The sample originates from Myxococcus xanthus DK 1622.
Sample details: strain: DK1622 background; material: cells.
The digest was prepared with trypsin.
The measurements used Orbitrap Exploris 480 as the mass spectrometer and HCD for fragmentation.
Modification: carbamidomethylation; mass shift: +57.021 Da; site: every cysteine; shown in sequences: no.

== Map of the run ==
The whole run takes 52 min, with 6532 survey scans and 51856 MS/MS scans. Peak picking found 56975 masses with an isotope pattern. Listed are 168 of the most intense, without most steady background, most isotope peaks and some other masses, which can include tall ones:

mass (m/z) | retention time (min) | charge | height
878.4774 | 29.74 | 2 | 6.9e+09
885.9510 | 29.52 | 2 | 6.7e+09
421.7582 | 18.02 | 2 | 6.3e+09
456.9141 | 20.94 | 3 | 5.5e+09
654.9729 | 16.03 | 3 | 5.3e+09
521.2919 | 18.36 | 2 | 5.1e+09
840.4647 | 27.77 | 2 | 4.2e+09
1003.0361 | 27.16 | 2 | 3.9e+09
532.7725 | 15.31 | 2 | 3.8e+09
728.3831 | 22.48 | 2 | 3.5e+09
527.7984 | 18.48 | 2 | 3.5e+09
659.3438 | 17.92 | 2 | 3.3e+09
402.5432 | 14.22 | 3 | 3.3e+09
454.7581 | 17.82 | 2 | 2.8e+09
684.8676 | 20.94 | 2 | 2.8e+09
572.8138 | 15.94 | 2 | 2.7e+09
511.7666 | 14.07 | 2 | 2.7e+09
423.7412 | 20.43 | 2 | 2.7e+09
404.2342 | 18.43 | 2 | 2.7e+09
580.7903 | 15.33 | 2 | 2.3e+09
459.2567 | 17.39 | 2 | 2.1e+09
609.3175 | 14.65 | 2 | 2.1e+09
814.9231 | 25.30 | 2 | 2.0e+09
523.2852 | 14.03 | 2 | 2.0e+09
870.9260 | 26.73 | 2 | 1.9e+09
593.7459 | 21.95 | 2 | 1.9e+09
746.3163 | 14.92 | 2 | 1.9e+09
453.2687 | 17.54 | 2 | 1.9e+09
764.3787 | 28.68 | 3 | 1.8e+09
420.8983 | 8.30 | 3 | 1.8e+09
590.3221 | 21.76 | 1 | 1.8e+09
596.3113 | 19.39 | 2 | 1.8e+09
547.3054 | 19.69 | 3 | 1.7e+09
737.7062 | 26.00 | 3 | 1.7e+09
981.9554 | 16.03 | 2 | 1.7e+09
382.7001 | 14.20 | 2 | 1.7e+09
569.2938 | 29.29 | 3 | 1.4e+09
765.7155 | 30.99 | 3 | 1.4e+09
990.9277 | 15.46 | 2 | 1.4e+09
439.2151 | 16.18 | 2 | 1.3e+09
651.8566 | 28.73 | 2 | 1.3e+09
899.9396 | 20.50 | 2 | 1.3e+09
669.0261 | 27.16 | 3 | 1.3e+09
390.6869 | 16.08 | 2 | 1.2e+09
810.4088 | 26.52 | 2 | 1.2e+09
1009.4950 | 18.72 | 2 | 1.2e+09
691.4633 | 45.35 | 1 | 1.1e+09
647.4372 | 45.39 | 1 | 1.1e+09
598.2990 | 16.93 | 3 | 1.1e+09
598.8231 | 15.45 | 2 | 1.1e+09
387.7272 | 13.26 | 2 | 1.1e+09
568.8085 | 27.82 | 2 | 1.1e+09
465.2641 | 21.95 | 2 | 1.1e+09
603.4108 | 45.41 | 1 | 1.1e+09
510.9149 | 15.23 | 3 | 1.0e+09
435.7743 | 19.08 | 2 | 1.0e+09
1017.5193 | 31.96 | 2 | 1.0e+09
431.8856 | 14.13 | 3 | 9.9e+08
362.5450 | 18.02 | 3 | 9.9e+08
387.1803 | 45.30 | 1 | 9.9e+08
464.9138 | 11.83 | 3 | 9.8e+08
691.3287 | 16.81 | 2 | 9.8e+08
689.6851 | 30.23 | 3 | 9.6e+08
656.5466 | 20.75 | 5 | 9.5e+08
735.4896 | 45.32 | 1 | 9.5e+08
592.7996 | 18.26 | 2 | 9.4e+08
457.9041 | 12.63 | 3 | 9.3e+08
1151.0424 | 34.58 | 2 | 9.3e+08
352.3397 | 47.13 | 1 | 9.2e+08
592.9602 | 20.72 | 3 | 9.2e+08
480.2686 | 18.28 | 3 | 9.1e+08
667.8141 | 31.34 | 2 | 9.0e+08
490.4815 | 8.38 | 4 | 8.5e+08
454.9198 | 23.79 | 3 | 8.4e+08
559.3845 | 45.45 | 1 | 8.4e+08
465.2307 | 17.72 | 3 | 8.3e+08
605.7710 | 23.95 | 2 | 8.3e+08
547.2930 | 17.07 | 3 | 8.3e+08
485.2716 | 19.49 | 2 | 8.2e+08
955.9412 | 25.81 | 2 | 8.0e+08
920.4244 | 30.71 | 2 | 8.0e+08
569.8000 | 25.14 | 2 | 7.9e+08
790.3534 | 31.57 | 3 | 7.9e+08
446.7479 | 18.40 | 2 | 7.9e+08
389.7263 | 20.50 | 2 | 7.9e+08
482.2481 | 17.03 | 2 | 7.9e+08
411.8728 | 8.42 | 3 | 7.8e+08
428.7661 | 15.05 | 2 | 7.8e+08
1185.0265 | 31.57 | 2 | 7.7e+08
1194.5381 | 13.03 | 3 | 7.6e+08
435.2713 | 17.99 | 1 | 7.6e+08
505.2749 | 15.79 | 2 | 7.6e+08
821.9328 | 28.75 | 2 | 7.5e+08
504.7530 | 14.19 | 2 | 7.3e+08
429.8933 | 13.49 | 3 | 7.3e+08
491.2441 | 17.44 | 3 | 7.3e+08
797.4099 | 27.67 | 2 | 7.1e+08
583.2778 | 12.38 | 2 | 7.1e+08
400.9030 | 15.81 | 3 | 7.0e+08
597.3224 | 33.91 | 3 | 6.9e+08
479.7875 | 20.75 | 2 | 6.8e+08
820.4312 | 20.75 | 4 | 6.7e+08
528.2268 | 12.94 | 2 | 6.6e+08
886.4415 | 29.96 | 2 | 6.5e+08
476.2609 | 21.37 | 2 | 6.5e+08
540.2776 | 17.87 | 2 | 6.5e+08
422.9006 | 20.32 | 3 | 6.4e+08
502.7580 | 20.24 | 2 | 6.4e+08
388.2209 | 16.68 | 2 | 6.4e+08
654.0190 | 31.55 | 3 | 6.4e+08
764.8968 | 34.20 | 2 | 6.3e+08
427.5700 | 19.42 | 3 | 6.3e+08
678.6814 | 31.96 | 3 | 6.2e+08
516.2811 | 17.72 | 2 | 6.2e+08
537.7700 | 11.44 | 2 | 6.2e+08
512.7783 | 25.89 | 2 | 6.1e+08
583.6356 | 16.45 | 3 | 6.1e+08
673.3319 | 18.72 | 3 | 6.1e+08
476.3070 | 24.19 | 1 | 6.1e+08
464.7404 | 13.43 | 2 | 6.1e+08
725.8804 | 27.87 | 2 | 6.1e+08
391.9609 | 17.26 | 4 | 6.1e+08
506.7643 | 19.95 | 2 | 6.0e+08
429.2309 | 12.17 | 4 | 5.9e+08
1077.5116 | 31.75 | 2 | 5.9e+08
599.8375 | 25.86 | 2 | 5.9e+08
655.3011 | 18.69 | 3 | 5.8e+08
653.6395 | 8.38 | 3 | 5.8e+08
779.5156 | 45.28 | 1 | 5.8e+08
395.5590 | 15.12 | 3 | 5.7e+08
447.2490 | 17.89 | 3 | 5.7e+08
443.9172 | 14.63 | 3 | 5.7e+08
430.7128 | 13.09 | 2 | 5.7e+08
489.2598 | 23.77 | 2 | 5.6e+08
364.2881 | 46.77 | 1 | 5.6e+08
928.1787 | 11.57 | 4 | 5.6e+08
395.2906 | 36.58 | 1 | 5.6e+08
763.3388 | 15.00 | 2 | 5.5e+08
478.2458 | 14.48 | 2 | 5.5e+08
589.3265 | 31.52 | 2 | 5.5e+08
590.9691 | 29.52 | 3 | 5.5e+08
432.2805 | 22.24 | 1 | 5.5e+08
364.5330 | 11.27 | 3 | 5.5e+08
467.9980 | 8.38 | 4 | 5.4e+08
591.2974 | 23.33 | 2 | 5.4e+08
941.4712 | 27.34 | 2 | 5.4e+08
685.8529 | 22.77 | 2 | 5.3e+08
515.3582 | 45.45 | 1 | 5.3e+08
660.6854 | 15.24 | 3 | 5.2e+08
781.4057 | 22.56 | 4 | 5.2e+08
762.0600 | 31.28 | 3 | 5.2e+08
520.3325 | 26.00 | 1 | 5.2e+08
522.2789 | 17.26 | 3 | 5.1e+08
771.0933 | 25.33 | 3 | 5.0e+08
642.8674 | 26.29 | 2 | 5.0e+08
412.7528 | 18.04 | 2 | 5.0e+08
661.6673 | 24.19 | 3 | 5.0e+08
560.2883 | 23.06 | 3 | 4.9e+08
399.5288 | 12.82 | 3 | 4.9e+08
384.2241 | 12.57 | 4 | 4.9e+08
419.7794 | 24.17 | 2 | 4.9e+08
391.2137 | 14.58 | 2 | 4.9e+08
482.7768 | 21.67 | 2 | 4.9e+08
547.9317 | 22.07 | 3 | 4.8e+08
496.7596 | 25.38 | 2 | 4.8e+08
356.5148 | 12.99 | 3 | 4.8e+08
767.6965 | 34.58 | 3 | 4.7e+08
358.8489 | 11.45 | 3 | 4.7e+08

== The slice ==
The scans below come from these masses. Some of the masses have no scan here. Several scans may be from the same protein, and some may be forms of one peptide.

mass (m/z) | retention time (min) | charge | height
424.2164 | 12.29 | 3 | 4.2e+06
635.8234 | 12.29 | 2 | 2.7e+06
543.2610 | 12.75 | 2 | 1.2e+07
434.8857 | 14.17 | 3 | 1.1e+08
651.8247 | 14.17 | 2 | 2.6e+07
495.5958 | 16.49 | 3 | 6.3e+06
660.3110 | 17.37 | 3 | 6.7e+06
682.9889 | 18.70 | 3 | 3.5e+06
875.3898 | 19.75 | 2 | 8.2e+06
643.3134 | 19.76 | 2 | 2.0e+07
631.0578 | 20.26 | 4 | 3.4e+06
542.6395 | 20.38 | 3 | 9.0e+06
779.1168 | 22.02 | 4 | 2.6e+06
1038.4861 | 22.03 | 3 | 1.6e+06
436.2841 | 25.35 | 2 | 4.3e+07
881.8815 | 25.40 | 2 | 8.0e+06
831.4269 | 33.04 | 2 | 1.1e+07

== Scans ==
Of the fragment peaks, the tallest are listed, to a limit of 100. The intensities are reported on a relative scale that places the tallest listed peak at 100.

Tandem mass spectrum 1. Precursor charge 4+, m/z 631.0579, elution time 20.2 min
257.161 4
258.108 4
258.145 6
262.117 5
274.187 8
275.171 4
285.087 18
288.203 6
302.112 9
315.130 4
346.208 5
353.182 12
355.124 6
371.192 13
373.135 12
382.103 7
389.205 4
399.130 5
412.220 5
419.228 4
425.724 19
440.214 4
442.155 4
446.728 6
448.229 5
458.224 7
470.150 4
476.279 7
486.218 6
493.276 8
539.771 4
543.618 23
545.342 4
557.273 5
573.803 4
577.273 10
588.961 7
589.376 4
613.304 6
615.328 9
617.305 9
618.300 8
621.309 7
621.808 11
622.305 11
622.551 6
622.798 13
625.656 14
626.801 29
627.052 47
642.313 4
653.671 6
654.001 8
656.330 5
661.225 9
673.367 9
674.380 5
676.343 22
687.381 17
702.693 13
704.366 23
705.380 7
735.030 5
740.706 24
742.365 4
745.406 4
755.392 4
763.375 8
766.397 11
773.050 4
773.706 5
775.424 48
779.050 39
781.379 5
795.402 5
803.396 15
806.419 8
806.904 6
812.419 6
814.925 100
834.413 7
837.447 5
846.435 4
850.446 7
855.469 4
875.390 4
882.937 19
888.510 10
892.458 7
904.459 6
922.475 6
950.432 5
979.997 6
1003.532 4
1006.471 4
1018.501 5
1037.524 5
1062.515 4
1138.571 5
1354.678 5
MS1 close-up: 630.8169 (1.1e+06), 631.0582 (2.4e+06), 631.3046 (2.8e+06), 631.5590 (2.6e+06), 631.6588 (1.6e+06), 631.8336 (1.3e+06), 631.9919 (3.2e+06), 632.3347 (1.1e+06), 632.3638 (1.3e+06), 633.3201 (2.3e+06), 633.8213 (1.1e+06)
Top candidate: WDNFDSKPGESRPIPGSSAFAQK
Reliability: near certain
Source protein: Twitching mobility protein (pilT, Q1DAU3)
What each peak is:
257.161: y2-H2O
258.145: y2-NH3
275.171: y2
302.112: b2
346.208: y3
399.130: b3-NH3
412.220: internal KPGE
446.728: y9^2
493.276: y4
543.618: y16^3
615.328: y18^3
626.801: precursor-NH3^4
627.052: precursor-NH3^4 iso1
653.671: y19^3
654.001: y19^3 iso1
661.225: b5-NH3
673.367: y13^2
702.693: y20^3
740.706: y21^3
766.397: y15^2
779.050: y22^3
795.402: y8
806.419: y16-NH3^2
814.925: y16^2
892.458: y9
922.475: y18^2
979.997: y19^2
1006.471: b19-NH3^2
Likely also present: KPDTEALTAEYEKELR [z=3] - y2 288.203, y4 545.342, b6 642.313, y5 674.380, b7 755.392, y6 837.447, y8 1037.524, y9 1138.571

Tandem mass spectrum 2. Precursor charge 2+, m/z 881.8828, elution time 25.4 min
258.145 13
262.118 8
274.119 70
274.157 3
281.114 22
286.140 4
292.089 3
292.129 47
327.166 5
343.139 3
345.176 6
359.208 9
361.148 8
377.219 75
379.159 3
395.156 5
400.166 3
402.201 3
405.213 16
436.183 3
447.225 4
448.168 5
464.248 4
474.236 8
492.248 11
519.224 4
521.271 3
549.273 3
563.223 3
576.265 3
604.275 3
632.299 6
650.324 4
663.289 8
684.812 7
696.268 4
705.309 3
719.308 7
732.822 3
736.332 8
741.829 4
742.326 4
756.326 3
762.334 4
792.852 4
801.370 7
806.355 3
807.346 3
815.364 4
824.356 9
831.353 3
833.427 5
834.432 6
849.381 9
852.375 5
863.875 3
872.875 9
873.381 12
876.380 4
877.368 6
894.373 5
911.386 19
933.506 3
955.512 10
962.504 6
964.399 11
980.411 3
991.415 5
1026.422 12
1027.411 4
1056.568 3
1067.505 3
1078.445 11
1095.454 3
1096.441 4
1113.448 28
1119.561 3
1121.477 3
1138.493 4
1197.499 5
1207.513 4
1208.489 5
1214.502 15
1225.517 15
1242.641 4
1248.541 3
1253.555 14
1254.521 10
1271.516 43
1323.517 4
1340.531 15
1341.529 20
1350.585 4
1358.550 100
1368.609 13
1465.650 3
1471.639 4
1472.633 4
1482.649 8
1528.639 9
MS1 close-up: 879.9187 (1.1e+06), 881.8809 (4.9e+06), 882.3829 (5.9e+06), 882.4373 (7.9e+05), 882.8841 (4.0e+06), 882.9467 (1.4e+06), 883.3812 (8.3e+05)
Top candidate: FSGISGTSDSKWDNFD
Reliability: near certain
Source protein: Twitching mobility protein (pilT, Q1DAU3)
What each peak is:
258.145: internal SGI
262.118: internal NF
274.119: b3-H2O
281.114: y2
292.129: b3
345.176: internal SGIS
377.219: a4
395.156: y3
405.213: b4
464.248: a5
474.236: b5-H2O
492.248: b5
521.271: a6
549.273: b6
563.223: internal WDNF
632.299: b7-H2O
650.324: b7
684.812: b13^2
696.268: y5
732.822: b14-H2O^2
736.332: y13^2
741.829: b14^2
742.326: b14^2 iso1
756.326: y14-NH3^2
806.355: y6-H2O
807.346: y6-NH3
815.364: b15^2
824.356: y6
852.375: b9
872.875: precursor-H2O^2
873.381: precursor-NH3^2
894.373: y7-NH3
911.386: y7
1026.422: y8
1067.505: b11
1095.454: y9-H2O
1096.441: y9-NH3
1113.448: y9
1214.502: y10
1271.516: y11
1340.531: y12-H2O
1341.529: y12-NH3
1350.585: b13-H2O
1358.550: y12
1368.609: b13
1465.650: b14-NH3
1471.639: y13
1472.633: y13 iso1
1482.649: b14
1528.639: y14

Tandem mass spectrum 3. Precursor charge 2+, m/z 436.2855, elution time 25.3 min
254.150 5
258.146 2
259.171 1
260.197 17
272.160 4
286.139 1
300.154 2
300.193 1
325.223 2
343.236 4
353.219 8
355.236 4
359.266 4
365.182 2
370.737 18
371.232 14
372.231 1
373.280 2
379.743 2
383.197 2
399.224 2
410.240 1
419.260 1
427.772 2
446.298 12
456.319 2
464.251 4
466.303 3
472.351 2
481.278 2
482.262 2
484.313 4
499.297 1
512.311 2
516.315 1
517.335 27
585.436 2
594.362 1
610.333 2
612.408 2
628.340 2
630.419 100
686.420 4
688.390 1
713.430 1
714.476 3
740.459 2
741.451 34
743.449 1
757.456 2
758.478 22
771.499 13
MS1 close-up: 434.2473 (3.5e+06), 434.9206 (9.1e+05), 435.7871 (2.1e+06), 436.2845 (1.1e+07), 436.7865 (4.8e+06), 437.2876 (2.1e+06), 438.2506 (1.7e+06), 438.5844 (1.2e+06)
Top candidate: LQLASVLK
Reliability: near certain
Source protein: Twitching mobility protein (pilT, Q1DAU3)
What each peak is:
254.150: internal LAS-H2O
258.146: internal ASV
259.171: y5^2
260.197: y2
272.160: internal LAS
300.193: internal SVL
355.236: b3
359.266: y3
370.737: y7-H2O^2
371.232: y7-NH3^2
379.743: y7^2
427.772: precursor-NH3^2
446.298: y4
517.335: y5
594.362: b6-H2O
612.408: y6-H2O
630.419: y6
741.451: y7-NH3
758.478: y7

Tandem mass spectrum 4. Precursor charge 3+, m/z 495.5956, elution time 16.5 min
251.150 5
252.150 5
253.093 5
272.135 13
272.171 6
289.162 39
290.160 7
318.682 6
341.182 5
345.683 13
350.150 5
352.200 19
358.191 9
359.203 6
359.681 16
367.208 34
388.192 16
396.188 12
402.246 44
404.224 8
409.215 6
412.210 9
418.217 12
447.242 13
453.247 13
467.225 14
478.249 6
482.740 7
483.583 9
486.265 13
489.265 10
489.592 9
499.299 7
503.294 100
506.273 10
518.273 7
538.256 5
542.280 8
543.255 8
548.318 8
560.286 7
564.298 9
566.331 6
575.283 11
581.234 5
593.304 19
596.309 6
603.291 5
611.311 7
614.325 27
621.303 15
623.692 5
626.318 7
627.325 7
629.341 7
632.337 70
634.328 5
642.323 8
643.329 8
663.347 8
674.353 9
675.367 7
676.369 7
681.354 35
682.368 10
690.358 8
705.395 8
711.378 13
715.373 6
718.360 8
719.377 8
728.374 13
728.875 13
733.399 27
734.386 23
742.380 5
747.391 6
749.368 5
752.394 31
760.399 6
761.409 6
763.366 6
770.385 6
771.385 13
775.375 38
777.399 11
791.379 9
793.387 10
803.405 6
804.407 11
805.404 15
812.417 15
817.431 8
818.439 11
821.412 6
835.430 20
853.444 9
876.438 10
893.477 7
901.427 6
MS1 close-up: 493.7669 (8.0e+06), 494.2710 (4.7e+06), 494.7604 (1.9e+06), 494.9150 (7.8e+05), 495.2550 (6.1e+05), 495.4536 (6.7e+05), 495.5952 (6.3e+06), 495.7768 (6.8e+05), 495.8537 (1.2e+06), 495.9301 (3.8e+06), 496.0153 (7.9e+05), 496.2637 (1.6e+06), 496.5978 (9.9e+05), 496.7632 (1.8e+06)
Top candidate: TLHTLDATETINR
Reliability: near certain
Source protein: Twitching mobility protein (pilT, Q1DAU3)
What each peak is:
251.150: internal LH
252.150: y4^2
272.135: y2-NH3
289.162: y2
341.182: b6^2
352.200: b3
358.191: y6-H2O^2
402.246: y3
418.217: b8-H2O^2
453.247: b4
467.225: internal HTLD
482.740: b9-H2O^2
486.265: y4-NH3
489.592: precursor-H2O^3
503.294: y4
548.318: b5-H2O
566.331: b5
614.325: y5-H2O
632.337: y5
663.347: b6-H2O
681.354: b6
715.373: y6-H2O
734.386: b7-H2O
752.394: b7
835.430: b8-H2O
853.444: b8

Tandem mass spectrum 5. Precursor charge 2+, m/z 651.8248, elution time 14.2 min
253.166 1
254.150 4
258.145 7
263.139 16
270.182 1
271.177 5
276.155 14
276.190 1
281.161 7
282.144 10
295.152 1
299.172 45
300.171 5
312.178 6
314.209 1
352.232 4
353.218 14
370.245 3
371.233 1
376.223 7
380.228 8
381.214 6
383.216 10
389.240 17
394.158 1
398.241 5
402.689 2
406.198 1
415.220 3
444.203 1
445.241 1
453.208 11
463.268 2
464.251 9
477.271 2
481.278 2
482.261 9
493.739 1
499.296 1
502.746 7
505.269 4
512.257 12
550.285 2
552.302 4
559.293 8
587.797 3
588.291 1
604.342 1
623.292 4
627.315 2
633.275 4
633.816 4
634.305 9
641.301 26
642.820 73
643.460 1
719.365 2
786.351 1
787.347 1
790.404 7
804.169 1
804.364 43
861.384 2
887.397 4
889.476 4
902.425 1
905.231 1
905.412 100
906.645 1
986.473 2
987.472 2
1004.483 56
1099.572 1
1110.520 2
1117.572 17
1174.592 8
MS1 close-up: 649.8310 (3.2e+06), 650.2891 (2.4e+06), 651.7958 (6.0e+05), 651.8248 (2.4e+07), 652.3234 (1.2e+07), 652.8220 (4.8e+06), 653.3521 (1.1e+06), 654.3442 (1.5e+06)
Top candidate: QGLVTYEEAHR
Reliability: near certain
Source protein: Twitching mobility protein (pilT, Q1DAU3)
What each peak is:
270.182: internal GLV
271.177: a3
281.161: b3-H2O
282.144: b3-NH3
295.152: y2-NH3
299.172: b3
312.178: y2
314.209: internal LVT
370.245: a4
371.233: internal GLVT
380.228: b4-H2O
381.214: b4-NH3
383.216: y3
398.241: b4
402.689: y6^2
444.203: y7-H2O^2
453.208: y7^2
477.271: internal LVTY
481.278: b5-H2O
482.261: b5-NH3
493.739: y8-H2O^2
499.296: b5
502.746: y8^2
512.257: y4
550.285: y9-H2O^2
559.293: y9^2
587.797: y10^2
623.292: y5-H2O
641.301: y5
642.820: precursor-H2O^2
786.351: y6-H2O
787.347: y6-NH3
804.364: y6
887.397: y7-H2O
902.425: b8-H2O
905.412: y7
986.473: y8-H2O
987.472: y8-H2O iso1
1004.483: y8
1110.520: b10-H2O
1117.572: y9
1174.592: y10

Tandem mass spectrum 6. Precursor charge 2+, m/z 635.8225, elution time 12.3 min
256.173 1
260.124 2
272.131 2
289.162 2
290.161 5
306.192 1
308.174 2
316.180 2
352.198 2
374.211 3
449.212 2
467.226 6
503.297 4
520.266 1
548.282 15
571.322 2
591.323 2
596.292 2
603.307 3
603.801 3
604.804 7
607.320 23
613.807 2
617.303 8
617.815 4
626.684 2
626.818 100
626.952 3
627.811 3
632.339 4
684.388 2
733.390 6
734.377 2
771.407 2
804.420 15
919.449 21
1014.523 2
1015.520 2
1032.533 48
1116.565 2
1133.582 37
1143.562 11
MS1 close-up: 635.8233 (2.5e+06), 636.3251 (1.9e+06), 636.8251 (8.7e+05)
Relative to scan 4, this peptide measures about 214.13 Da lighter. Shared peaks include scan 4's y2, y4 and y5. Shifted by that mass: that scan's b5 to 352.198 (b3 here), b6 to 467.226 (b4 here).
Top candidate: HTLDATETINR
Reliability: near certain
Source protein: Twitching mobility protein (pilT, Q1DAU3)
What each peak is:
289.162: y2
352.198: b3
449.212: b4-H2O
467.226: b4
503.297: y4
626.818: precursor-H2O^2
632.339: y5
733.390: y6
804.420: y7
919.449: y8
1014.523: y9-H2O
1015.520: y9-H2O iso1
1032.533: y9
1116.565: y10-NH3
1133.582: y10

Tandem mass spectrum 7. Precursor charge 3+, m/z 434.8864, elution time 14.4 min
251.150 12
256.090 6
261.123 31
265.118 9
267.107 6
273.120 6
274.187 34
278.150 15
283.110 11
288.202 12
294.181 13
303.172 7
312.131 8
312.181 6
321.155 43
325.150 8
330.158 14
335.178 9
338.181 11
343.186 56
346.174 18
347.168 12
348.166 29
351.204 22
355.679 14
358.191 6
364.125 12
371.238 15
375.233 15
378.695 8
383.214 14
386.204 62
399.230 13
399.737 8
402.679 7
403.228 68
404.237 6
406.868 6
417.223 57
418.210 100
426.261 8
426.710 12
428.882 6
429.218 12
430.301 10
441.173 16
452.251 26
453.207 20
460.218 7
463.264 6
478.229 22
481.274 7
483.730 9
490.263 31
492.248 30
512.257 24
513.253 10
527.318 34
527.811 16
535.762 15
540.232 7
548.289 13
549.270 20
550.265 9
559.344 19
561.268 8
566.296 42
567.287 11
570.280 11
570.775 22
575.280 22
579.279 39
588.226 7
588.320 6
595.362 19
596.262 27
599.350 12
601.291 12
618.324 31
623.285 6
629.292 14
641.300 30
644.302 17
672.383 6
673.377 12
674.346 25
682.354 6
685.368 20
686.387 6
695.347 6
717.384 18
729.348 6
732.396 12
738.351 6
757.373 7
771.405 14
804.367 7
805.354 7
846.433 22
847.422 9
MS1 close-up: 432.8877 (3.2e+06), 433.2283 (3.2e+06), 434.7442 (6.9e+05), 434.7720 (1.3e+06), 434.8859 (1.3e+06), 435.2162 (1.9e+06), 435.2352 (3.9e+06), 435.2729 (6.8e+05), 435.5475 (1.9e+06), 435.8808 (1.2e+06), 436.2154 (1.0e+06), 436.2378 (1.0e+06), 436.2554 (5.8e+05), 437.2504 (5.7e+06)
The same neutral mass as scan 5, at another charge and at about the same time. Shared peaks include that scan's y2, y3, y4, y5, y6, y6^2 and y7^2.
Top candidate: QGLVTYEEAHR
Reliability: very likely
Source protein: Twitching mobility protein (pilT, Q1DAU3)
What each peak is:
312.181: y2
321.155: y5^2
383.214: y3
402.679: y6^2
428.882: precursor-H2O^3
429.218: precursor-NH3^3
453.207: y7^2
481.274: b5-H2O
512.257: y4
579.279: y10-NH3^2
623.285: y5-H2O
641.300: y5
804.367: y6

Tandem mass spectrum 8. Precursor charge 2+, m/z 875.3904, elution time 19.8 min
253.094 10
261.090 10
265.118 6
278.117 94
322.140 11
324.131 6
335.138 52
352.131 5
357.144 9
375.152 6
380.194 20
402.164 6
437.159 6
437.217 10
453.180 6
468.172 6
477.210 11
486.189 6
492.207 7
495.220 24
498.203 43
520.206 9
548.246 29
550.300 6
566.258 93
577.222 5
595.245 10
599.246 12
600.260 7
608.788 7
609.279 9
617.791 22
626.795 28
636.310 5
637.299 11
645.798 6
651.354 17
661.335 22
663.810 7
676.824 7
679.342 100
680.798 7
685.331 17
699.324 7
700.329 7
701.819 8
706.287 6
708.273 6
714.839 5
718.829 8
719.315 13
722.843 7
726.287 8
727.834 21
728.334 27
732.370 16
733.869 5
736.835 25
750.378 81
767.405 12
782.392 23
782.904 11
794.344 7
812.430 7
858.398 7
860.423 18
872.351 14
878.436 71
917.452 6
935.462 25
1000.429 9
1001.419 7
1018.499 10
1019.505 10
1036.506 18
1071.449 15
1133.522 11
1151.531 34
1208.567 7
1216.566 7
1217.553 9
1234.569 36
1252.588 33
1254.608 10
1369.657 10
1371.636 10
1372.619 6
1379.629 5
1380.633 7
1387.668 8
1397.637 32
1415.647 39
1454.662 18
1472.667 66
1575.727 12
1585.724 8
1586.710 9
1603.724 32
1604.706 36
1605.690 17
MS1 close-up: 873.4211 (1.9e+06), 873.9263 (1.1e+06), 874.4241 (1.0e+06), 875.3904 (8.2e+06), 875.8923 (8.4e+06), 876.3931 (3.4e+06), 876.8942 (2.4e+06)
Top candidate: EIHDAIAQGTDTYGMQ
Reliability: near certain
Source protein: Twitching mobility protein (pilT, Q1DAU3)
What each peak is:
253.094: internal HD
261.090: y2-NH3
265.118: internal TY
278.117: y2
322.140: internal TYG
324.131: internal HDA
335.138: y3
352.131: internal YGM
375.152: internal GTDT
380.194: b3
402.164: internal QGTD
437.217: internal IHDA
453.180: internal TYGM
477.210: b4-H2O
495.220: b4
498.203: y4
548.246: b5-H2O
566.258: b5
599.246: y5
617.791: b12-H2O^2
626.795: b12^2
661.335: b6-H2O
679.342: b6
699.324: b13-H2O^2
727.834: b14-H2O^2
728.334: b14-H2O^2 iso1
732.370: b7-H2O
736.835: b14^2
750.378: b7
860.423: b8-H2O
872.351: y8
878.436: b8
917.452: b9-H2O
935.462: b9
1018.499: b10-H2O
1019.505: b10-H2O iso1
1036.506: b10
1071.449: y10
1133.522: b11-H2O
1151.531: b11
1234.569: b12-H2O
1252.588: b12
1397.637: b13-H2O
1415.647: b13
1454.662: b14-H2O
1472.667: b14

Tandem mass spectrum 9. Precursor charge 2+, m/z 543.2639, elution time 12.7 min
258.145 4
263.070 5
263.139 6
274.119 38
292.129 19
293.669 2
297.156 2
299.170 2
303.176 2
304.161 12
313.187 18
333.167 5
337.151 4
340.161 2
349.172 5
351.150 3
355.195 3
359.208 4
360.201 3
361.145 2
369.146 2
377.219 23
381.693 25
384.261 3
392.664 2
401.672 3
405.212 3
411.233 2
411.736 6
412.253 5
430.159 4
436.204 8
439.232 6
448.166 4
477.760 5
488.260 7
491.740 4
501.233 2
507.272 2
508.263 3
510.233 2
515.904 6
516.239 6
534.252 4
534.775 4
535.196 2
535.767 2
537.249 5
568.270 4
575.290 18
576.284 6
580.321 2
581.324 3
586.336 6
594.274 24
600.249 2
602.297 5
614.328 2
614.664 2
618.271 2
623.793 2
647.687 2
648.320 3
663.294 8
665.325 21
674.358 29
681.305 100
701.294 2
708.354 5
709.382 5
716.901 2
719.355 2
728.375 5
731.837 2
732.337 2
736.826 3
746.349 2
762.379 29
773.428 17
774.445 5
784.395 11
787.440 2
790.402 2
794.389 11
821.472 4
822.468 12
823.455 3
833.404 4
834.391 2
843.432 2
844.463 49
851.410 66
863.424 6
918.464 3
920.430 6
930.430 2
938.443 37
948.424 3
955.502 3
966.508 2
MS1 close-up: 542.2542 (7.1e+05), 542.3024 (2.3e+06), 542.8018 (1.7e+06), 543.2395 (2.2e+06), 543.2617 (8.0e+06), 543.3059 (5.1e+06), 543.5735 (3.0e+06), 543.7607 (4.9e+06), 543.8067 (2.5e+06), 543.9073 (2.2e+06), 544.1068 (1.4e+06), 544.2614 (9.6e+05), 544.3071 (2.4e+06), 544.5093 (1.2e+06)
Compared with scan 2, the neutral mass is about 677.24 Da lighter. The peaks in common include that scan's b3 and b4. Moved by the same mass: that scan's y9 to 436.204 (y4 here), y11 to 594.274 (y6 here), y12 to 681.305 (y7 here), y13 to 794.389 (y8 here), y14 to 851.410 (y9 here).
Top candidate: FSGISGTSDSK
Reliability: very likely
Source protein: Twitching mobility protein (pilT, Q1DAU3)
What each peak is:
258.145: internal SGI
274.119: b3-H2O
292.129: b3
349.172: y3
377.219: a4
405.212: b4
436.204: y4
534.252: precursor-H2O^2
537.249: y5
594.274: y6
663.294: y7-H2O
681.305: y7
794.389: y8
833.404: y9-H2O
834.391: y9-NH3
851.410: y9
920.430: y10-H2O
938.443: y10

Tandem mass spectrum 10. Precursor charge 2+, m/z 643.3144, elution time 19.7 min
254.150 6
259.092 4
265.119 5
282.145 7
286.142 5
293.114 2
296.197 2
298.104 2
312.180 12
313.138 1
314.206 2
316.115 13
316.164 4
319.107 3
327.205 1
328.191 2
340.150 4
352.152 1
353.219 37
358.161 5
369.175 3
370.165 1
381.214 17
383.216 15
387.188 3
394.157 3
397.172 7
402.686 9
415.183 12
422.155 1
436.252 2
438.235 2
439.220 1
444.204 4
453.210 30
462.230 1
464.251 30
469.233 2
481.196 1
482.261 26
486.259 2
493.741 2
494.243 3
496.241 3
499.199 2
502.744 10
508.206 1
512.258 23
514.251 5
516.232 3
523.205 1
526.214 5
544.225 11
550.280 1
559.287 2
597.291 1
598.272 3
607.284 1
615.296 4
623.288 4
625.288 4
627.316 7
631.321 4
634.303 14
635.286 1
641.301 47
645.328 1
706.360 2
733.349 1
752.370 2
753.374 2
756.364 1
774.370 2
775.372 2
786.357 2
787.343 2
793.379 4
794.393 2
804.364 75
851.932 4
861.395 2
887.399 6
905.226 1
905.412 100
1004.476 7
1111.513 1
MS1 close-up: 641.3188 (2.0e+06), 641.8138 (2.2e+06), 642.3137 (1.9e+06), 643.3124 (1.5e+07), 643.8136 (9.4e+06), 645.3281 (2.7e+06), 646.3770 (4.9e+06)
Relative to scan 5, the neutral mass is about 17.02 Da lighter. The peaks in common include that scan's y5, y6, y6^2, y7, y7^2, y8, y8^2 and y9^2. Moved by the same mass: that scan's b3 to 282.145, b4 to 381.214.
Top candidate: [Gln->pyro-Glu]-QGLVTYEEAHR
Reliability: near certain
Source protein: Twitching mobility protein (pilT, Q1DAU3)
What each peak is:
254.150: a3
259.092: internal EE
265.119: b3-NH3
282.145: b3
293.114: internal YE
296.197: internal LVT-H2O
312.180: y2
314.206: internal LVT
353.219: a4
381.214: b4
383.216: y3
402.686: y6^2
422.155: internal YEE
444.204: y7-H2O^2
453.210: y7^2
464.251: b5-H2O
482.261: b5
493.741: y8-H2O^2
494.243: y4-H2O
502.744: y8^2
512.258: y4
523.205: internal TYEE
550.280: y9-H2O^2
559.287: y9^2
623.288: y5-H2O
627.316: b6-H2O
634.303: precursor-H2O^2
641.301: y5
645.328: b6
756.364: b7-H2O
774.370: b7
786.357: y6-H2O
787.343: y6-NH3
804.364: y6
887.399: y7-H2O
905.412: y7
1004.476: y8
1111.513: b10

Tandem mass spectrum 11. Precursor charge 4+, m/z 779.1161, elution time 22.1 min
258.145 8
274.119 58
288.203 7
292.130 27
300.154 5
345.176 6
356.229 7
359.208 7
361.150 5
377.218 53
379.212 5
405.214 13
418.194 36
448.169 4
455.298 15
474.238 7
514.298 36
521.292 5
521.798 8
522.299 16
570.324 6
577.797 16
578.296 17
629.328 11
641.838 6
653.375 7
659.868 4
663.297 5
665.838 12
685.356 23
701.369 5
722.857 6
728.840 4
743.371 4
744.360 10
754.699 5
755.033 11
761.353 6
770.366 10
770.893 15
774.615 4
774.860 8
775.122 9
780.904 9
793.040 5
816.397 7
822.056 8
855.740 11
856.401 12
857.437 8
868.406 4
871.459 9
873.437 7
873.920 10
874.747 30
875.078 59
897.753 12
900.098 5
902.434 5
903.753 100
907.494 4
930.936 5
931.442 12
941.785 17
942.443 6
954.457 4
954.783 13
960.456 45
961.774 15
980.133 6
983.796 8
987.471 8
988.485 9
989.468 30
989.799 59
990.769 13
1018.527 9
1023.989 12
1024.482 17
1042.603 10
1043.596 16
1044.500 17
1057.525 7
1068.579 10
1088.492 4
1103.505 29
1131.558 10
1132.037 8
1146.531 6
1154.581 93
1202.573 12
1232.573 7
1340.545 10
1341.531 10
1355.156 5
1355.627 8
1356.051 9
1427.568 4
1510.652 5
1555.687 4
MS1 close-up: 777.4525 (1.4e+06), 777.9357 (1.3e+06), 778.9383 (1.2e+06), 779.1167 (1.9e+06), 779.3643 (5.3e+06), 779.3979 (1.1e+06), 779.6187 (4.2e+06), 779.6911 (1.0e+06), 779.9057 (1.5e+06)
Top candidate: FSGISGTSDSKWDNFDSKPGESRPIPGSSA
Reliability: near certain
Source protein: Twitching mobility protein (pilT, Q1DAU3)
What each peak is:
258.145: internal SGI
274.119: b3-H2O
292.130: b3
345.176: internal SGIS
377.218: a4
405.214: b4
418.194: y5
474.238: b5-H2O
577.797: y12^2
578.296: y12^2 iso1
641.838: y13^2
685.356: y14^2
754.699: y21^3
755.033: y21^3 iso1
774.615: precursor-H2O^4
774.860: precursor-NH3^4
793.040: y22^3
816.397: y16^2
822.056: y23^3
855.740: y24^3
871.459: y9
873.437: y17^2
874.747: y25^3
875.078: y25^3 iso1
903.753: y26^3
930.936: y18^2
960.456: y28^3
989.468: y29^3
989.799: y29^3 iso1
1023.989: y19^2
1024.482: y19^2 iso1
1057.525: y11
1131.558: y21^2
1154.581: y12
1232.573: y23^2

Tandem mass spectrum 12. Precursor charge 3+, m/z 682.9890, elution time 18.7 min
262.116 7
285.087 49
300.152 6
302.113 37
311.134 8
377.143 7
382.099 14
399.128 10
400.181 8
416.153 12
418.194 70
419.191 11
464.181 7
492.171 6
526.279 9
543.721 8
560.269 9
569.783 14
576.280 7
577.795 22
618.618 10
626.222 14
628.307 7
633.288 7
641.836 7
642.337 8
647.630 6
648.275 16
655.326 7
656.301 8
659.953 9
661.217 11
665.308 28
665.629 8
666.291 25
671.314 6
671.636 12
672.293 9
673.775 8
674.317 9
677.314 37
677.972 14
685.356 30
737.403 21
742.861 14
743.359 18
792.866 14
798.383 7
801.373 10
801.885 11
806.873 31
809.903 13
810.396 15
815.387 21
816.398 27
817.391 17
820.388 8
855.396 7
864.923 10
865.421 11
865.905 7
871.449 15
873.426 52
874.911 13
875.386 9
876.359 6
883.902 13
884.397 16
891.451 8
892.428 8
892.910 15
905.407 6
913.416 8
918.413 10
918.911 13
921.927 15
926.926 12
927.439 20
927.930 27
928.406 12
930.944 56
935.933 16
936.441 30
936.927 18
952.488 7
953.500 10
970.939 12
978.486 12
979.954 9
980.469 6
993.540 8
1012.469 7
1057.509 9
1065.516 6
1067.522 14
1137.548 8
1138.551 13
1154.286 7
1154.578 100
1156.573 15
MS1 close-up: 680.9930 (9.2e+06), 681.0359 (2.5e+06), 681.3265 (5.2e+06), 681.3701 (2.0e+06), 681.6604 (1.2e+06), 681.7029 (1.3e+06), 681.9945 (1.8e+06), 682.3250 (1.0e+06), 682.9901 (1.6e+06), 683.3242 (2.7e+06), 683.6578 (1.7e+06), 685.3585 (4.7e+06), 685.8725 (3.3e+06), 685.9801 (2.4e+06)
Relative to scan 1, the neutral mass is about 474.26 Da lighter. Shared peaks include scan 1's b2. Moved by the same mass, divided by the ion's charge: scan 1's y9 to 418.194 (y5 here), y16^2 to 577.795 (y12^2 here), y18^2 to 685.356 (y14^2 here), y19^2 to 742.861 (y15^2 here).
Top candidate: WDNFDSKPGESRPIPGSSA
Reliability: near certain
Source protein: Twitching mobility protein (pilT, Q1DAU3)
What each peak is:
262.116: internal NF
302.113: b2
377.143: internal DNF
399.128: b3-NH3
400.181: y5-H2O
416.153: b3
418.194: y5
492.171: internal DNFD
577.795: y12^2
641.836: y13^2
642.337: y13^2 iso1
661.217: b5-NH3
677.314: precursor-NH3^3
685.356: y14^2
742.861: y15^2
743.359: y15^2 iso1
806.873: b14-NH3^2
815.387: b14^2
816.398: y16^2
855.396: b15-NH3^2
864.923: y17-NH3^2
865.421: y17-NH3^2 iso1
871.449: y9
873.426: y17^2
875.386: b7-H2O
876.359: b7-NH3
883.902: b16-NH3^2
884.397: b16-NH3^2 iso1
892.428: b16^2
921.927: y18-H2O^2
926.926: b17-H2O^2
927.439: b17-NH3^2
930.944: y18^2
935.933: b17^2
936.441: b17^2 iso1
970.939: b18-NH3^2
1057.509: y11
1137.548: y12-NH3
1154.578: y12

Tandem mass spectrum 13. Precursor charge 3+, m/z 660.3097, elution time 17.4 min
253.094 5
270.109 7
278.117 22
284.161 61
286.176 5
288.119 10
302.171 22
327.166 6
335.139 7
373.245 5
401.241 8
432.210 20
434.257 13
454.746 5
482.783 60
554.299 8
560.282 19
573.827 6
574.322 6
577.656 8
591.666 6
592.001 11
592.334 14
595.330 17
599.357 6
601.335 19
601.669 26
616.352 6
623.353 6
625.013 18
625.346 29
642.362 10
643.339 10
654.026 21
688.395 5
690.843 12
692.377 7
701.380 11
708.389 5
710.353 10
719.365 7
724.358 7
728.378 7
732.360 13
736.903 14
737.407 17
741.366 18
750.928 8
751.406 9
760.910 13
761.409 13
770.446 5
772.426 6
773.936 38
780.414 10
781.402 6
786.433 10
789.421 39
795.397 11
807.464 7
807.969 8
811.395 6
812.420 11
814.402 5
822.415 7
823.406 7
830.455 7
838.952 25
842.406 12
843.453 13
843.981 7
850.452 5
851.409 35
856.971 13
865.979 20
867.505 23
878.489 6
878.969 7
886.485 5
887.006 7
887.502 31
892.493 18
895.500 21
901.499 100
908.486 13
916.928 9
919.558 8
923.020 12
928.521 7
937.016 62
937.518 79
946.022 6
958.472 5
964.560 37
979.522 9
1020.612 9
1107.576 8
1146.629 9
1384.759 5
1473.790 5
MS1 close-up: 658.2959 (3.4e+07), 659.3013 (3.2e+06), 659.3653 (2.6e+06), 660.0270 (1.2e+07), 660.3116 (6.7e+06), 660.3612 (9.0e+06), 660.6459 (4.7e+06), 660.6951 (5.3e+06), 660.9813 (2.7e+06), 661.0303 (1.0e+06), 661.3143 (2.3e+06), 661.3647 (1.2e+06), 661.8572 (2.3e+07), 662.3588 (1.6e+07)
Against scan 8, the neutral mass is about 229.14 Da heavier. Shared peaks include scan 8's y2 and y3. Shifted by that mass: that scan's b4 to 724.358 (b6 here), b5 to 795.397 (b7 here), b6 to 908.486 (b8 here), b7 to 979.522 (b9 here), b8 to 1107.576 (b10 here).
Top candidate: TKEIHDAIAQGTDTYGMQ
Reliability: very likely
Source protein: Twitching mobility protein (pilT, Q1DAU3)
What each peak is:
278.117: y2
335.139: y3
454.746: b8^2
554.299: b10^2
690.843: b13^2
724.358: b6
732.360: b14-H2O^2
741.366: b14^2
795.397: b7
842.406: b16-H2O^2
851.409: b16^2
908.486: b8
916.928: b17^2
979.522: b9
1107.576: b10

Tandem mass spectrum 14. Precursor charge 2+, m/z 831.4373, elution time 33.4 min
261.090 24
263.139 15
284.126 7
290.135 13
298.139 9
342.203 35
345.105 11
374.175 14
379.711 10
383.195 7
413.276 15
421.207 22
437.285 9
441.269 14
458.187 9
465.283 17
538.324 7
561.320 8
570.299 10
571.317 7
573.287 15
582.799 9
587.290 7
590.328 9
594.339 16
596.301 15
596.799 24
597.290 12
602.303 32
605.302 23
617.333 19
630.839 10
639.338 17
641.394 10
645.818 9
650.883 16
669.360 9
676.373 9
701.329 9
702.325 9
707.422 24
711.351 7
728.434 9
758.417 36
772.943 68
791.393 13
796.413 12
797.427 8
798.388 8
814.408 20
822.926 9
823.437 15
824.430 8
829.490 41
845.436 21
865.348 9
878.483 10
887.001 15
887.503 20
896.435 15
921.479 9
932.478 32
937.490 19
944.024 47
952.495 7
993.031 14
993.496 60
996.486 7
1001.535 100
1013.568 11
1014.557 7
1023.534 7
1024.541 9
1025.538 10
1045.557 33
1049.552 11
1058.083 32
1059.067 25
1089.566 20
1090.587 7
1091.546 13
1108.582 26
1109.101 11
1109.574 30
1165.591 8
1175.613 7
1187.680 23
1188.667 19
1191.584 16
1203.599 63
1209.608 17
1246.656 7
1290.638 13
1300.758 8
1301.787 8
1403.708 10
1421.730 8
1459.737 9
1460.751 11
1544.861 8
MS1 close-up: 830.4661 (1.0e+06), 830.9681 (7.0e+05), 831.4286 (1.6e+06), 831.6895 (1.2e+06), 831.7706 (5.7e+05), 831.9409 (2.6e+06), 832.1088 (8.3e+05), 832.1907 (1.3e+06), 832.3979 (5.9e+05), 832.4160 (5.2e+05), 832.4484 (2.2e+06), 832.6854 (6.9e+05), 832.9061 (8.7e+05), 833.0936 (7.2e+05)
Top candidate: unassigned

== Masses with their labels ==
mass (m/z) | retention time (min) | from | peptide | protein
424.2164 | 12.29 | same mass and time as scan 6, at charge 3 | HTLDATETINR | pilT
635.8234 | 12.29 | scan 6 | HTLDATETINR | pilT
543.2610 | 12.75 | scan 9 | FSGISGTSDSK | pilT
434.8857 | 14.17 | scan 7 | QGLVTYEEAHR | pilT
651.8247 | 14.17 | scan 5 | QGLVTYEEAHR | pilT
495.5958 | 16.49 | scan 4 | TLHTLDATETINR | pilT
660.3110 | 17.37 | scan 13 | TKEIHDAIAQGTDTYGMQ | pilT
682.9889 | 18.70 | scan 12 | WDNFDSKPGESRPIPGSSA | pilT
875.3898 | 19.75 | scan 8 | EIHDAIAQGTDTYGMQ | pilT
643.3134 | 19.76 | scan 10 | [Gln->pyro-Glu]-QGLVTYEEAHR | pilT
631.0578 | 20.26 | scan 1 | WDNFDSKPGESRPIPGSSAFAQK | pilT
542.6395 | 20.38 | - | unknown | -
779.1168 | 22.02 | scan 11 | FSGISGTSDSKWDNFDSKPGESRPIPGSSA | pilT
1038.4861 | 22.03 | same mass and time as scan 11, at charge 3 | FSGISGTSDSKWDNFDSKPGESRPIPGSSA | pilT
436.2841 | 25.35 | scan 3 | LQLASVLK | pilT
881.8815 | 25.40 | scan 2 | FSGISGTSDSKWDNFD | pilT
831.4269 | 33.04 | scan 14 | unknown | -

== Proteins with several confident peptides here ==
- Scans 1, 2, 3, 4, 5, 6, 7, 8, 9, 10, 11, 12 and 13: 11 peptides of Twitching mobility protein (pilT, Q1DAU3). These scans cover residues 251-263, 278-285, 324-341, 353-363 and 375-408 of its 491 residues.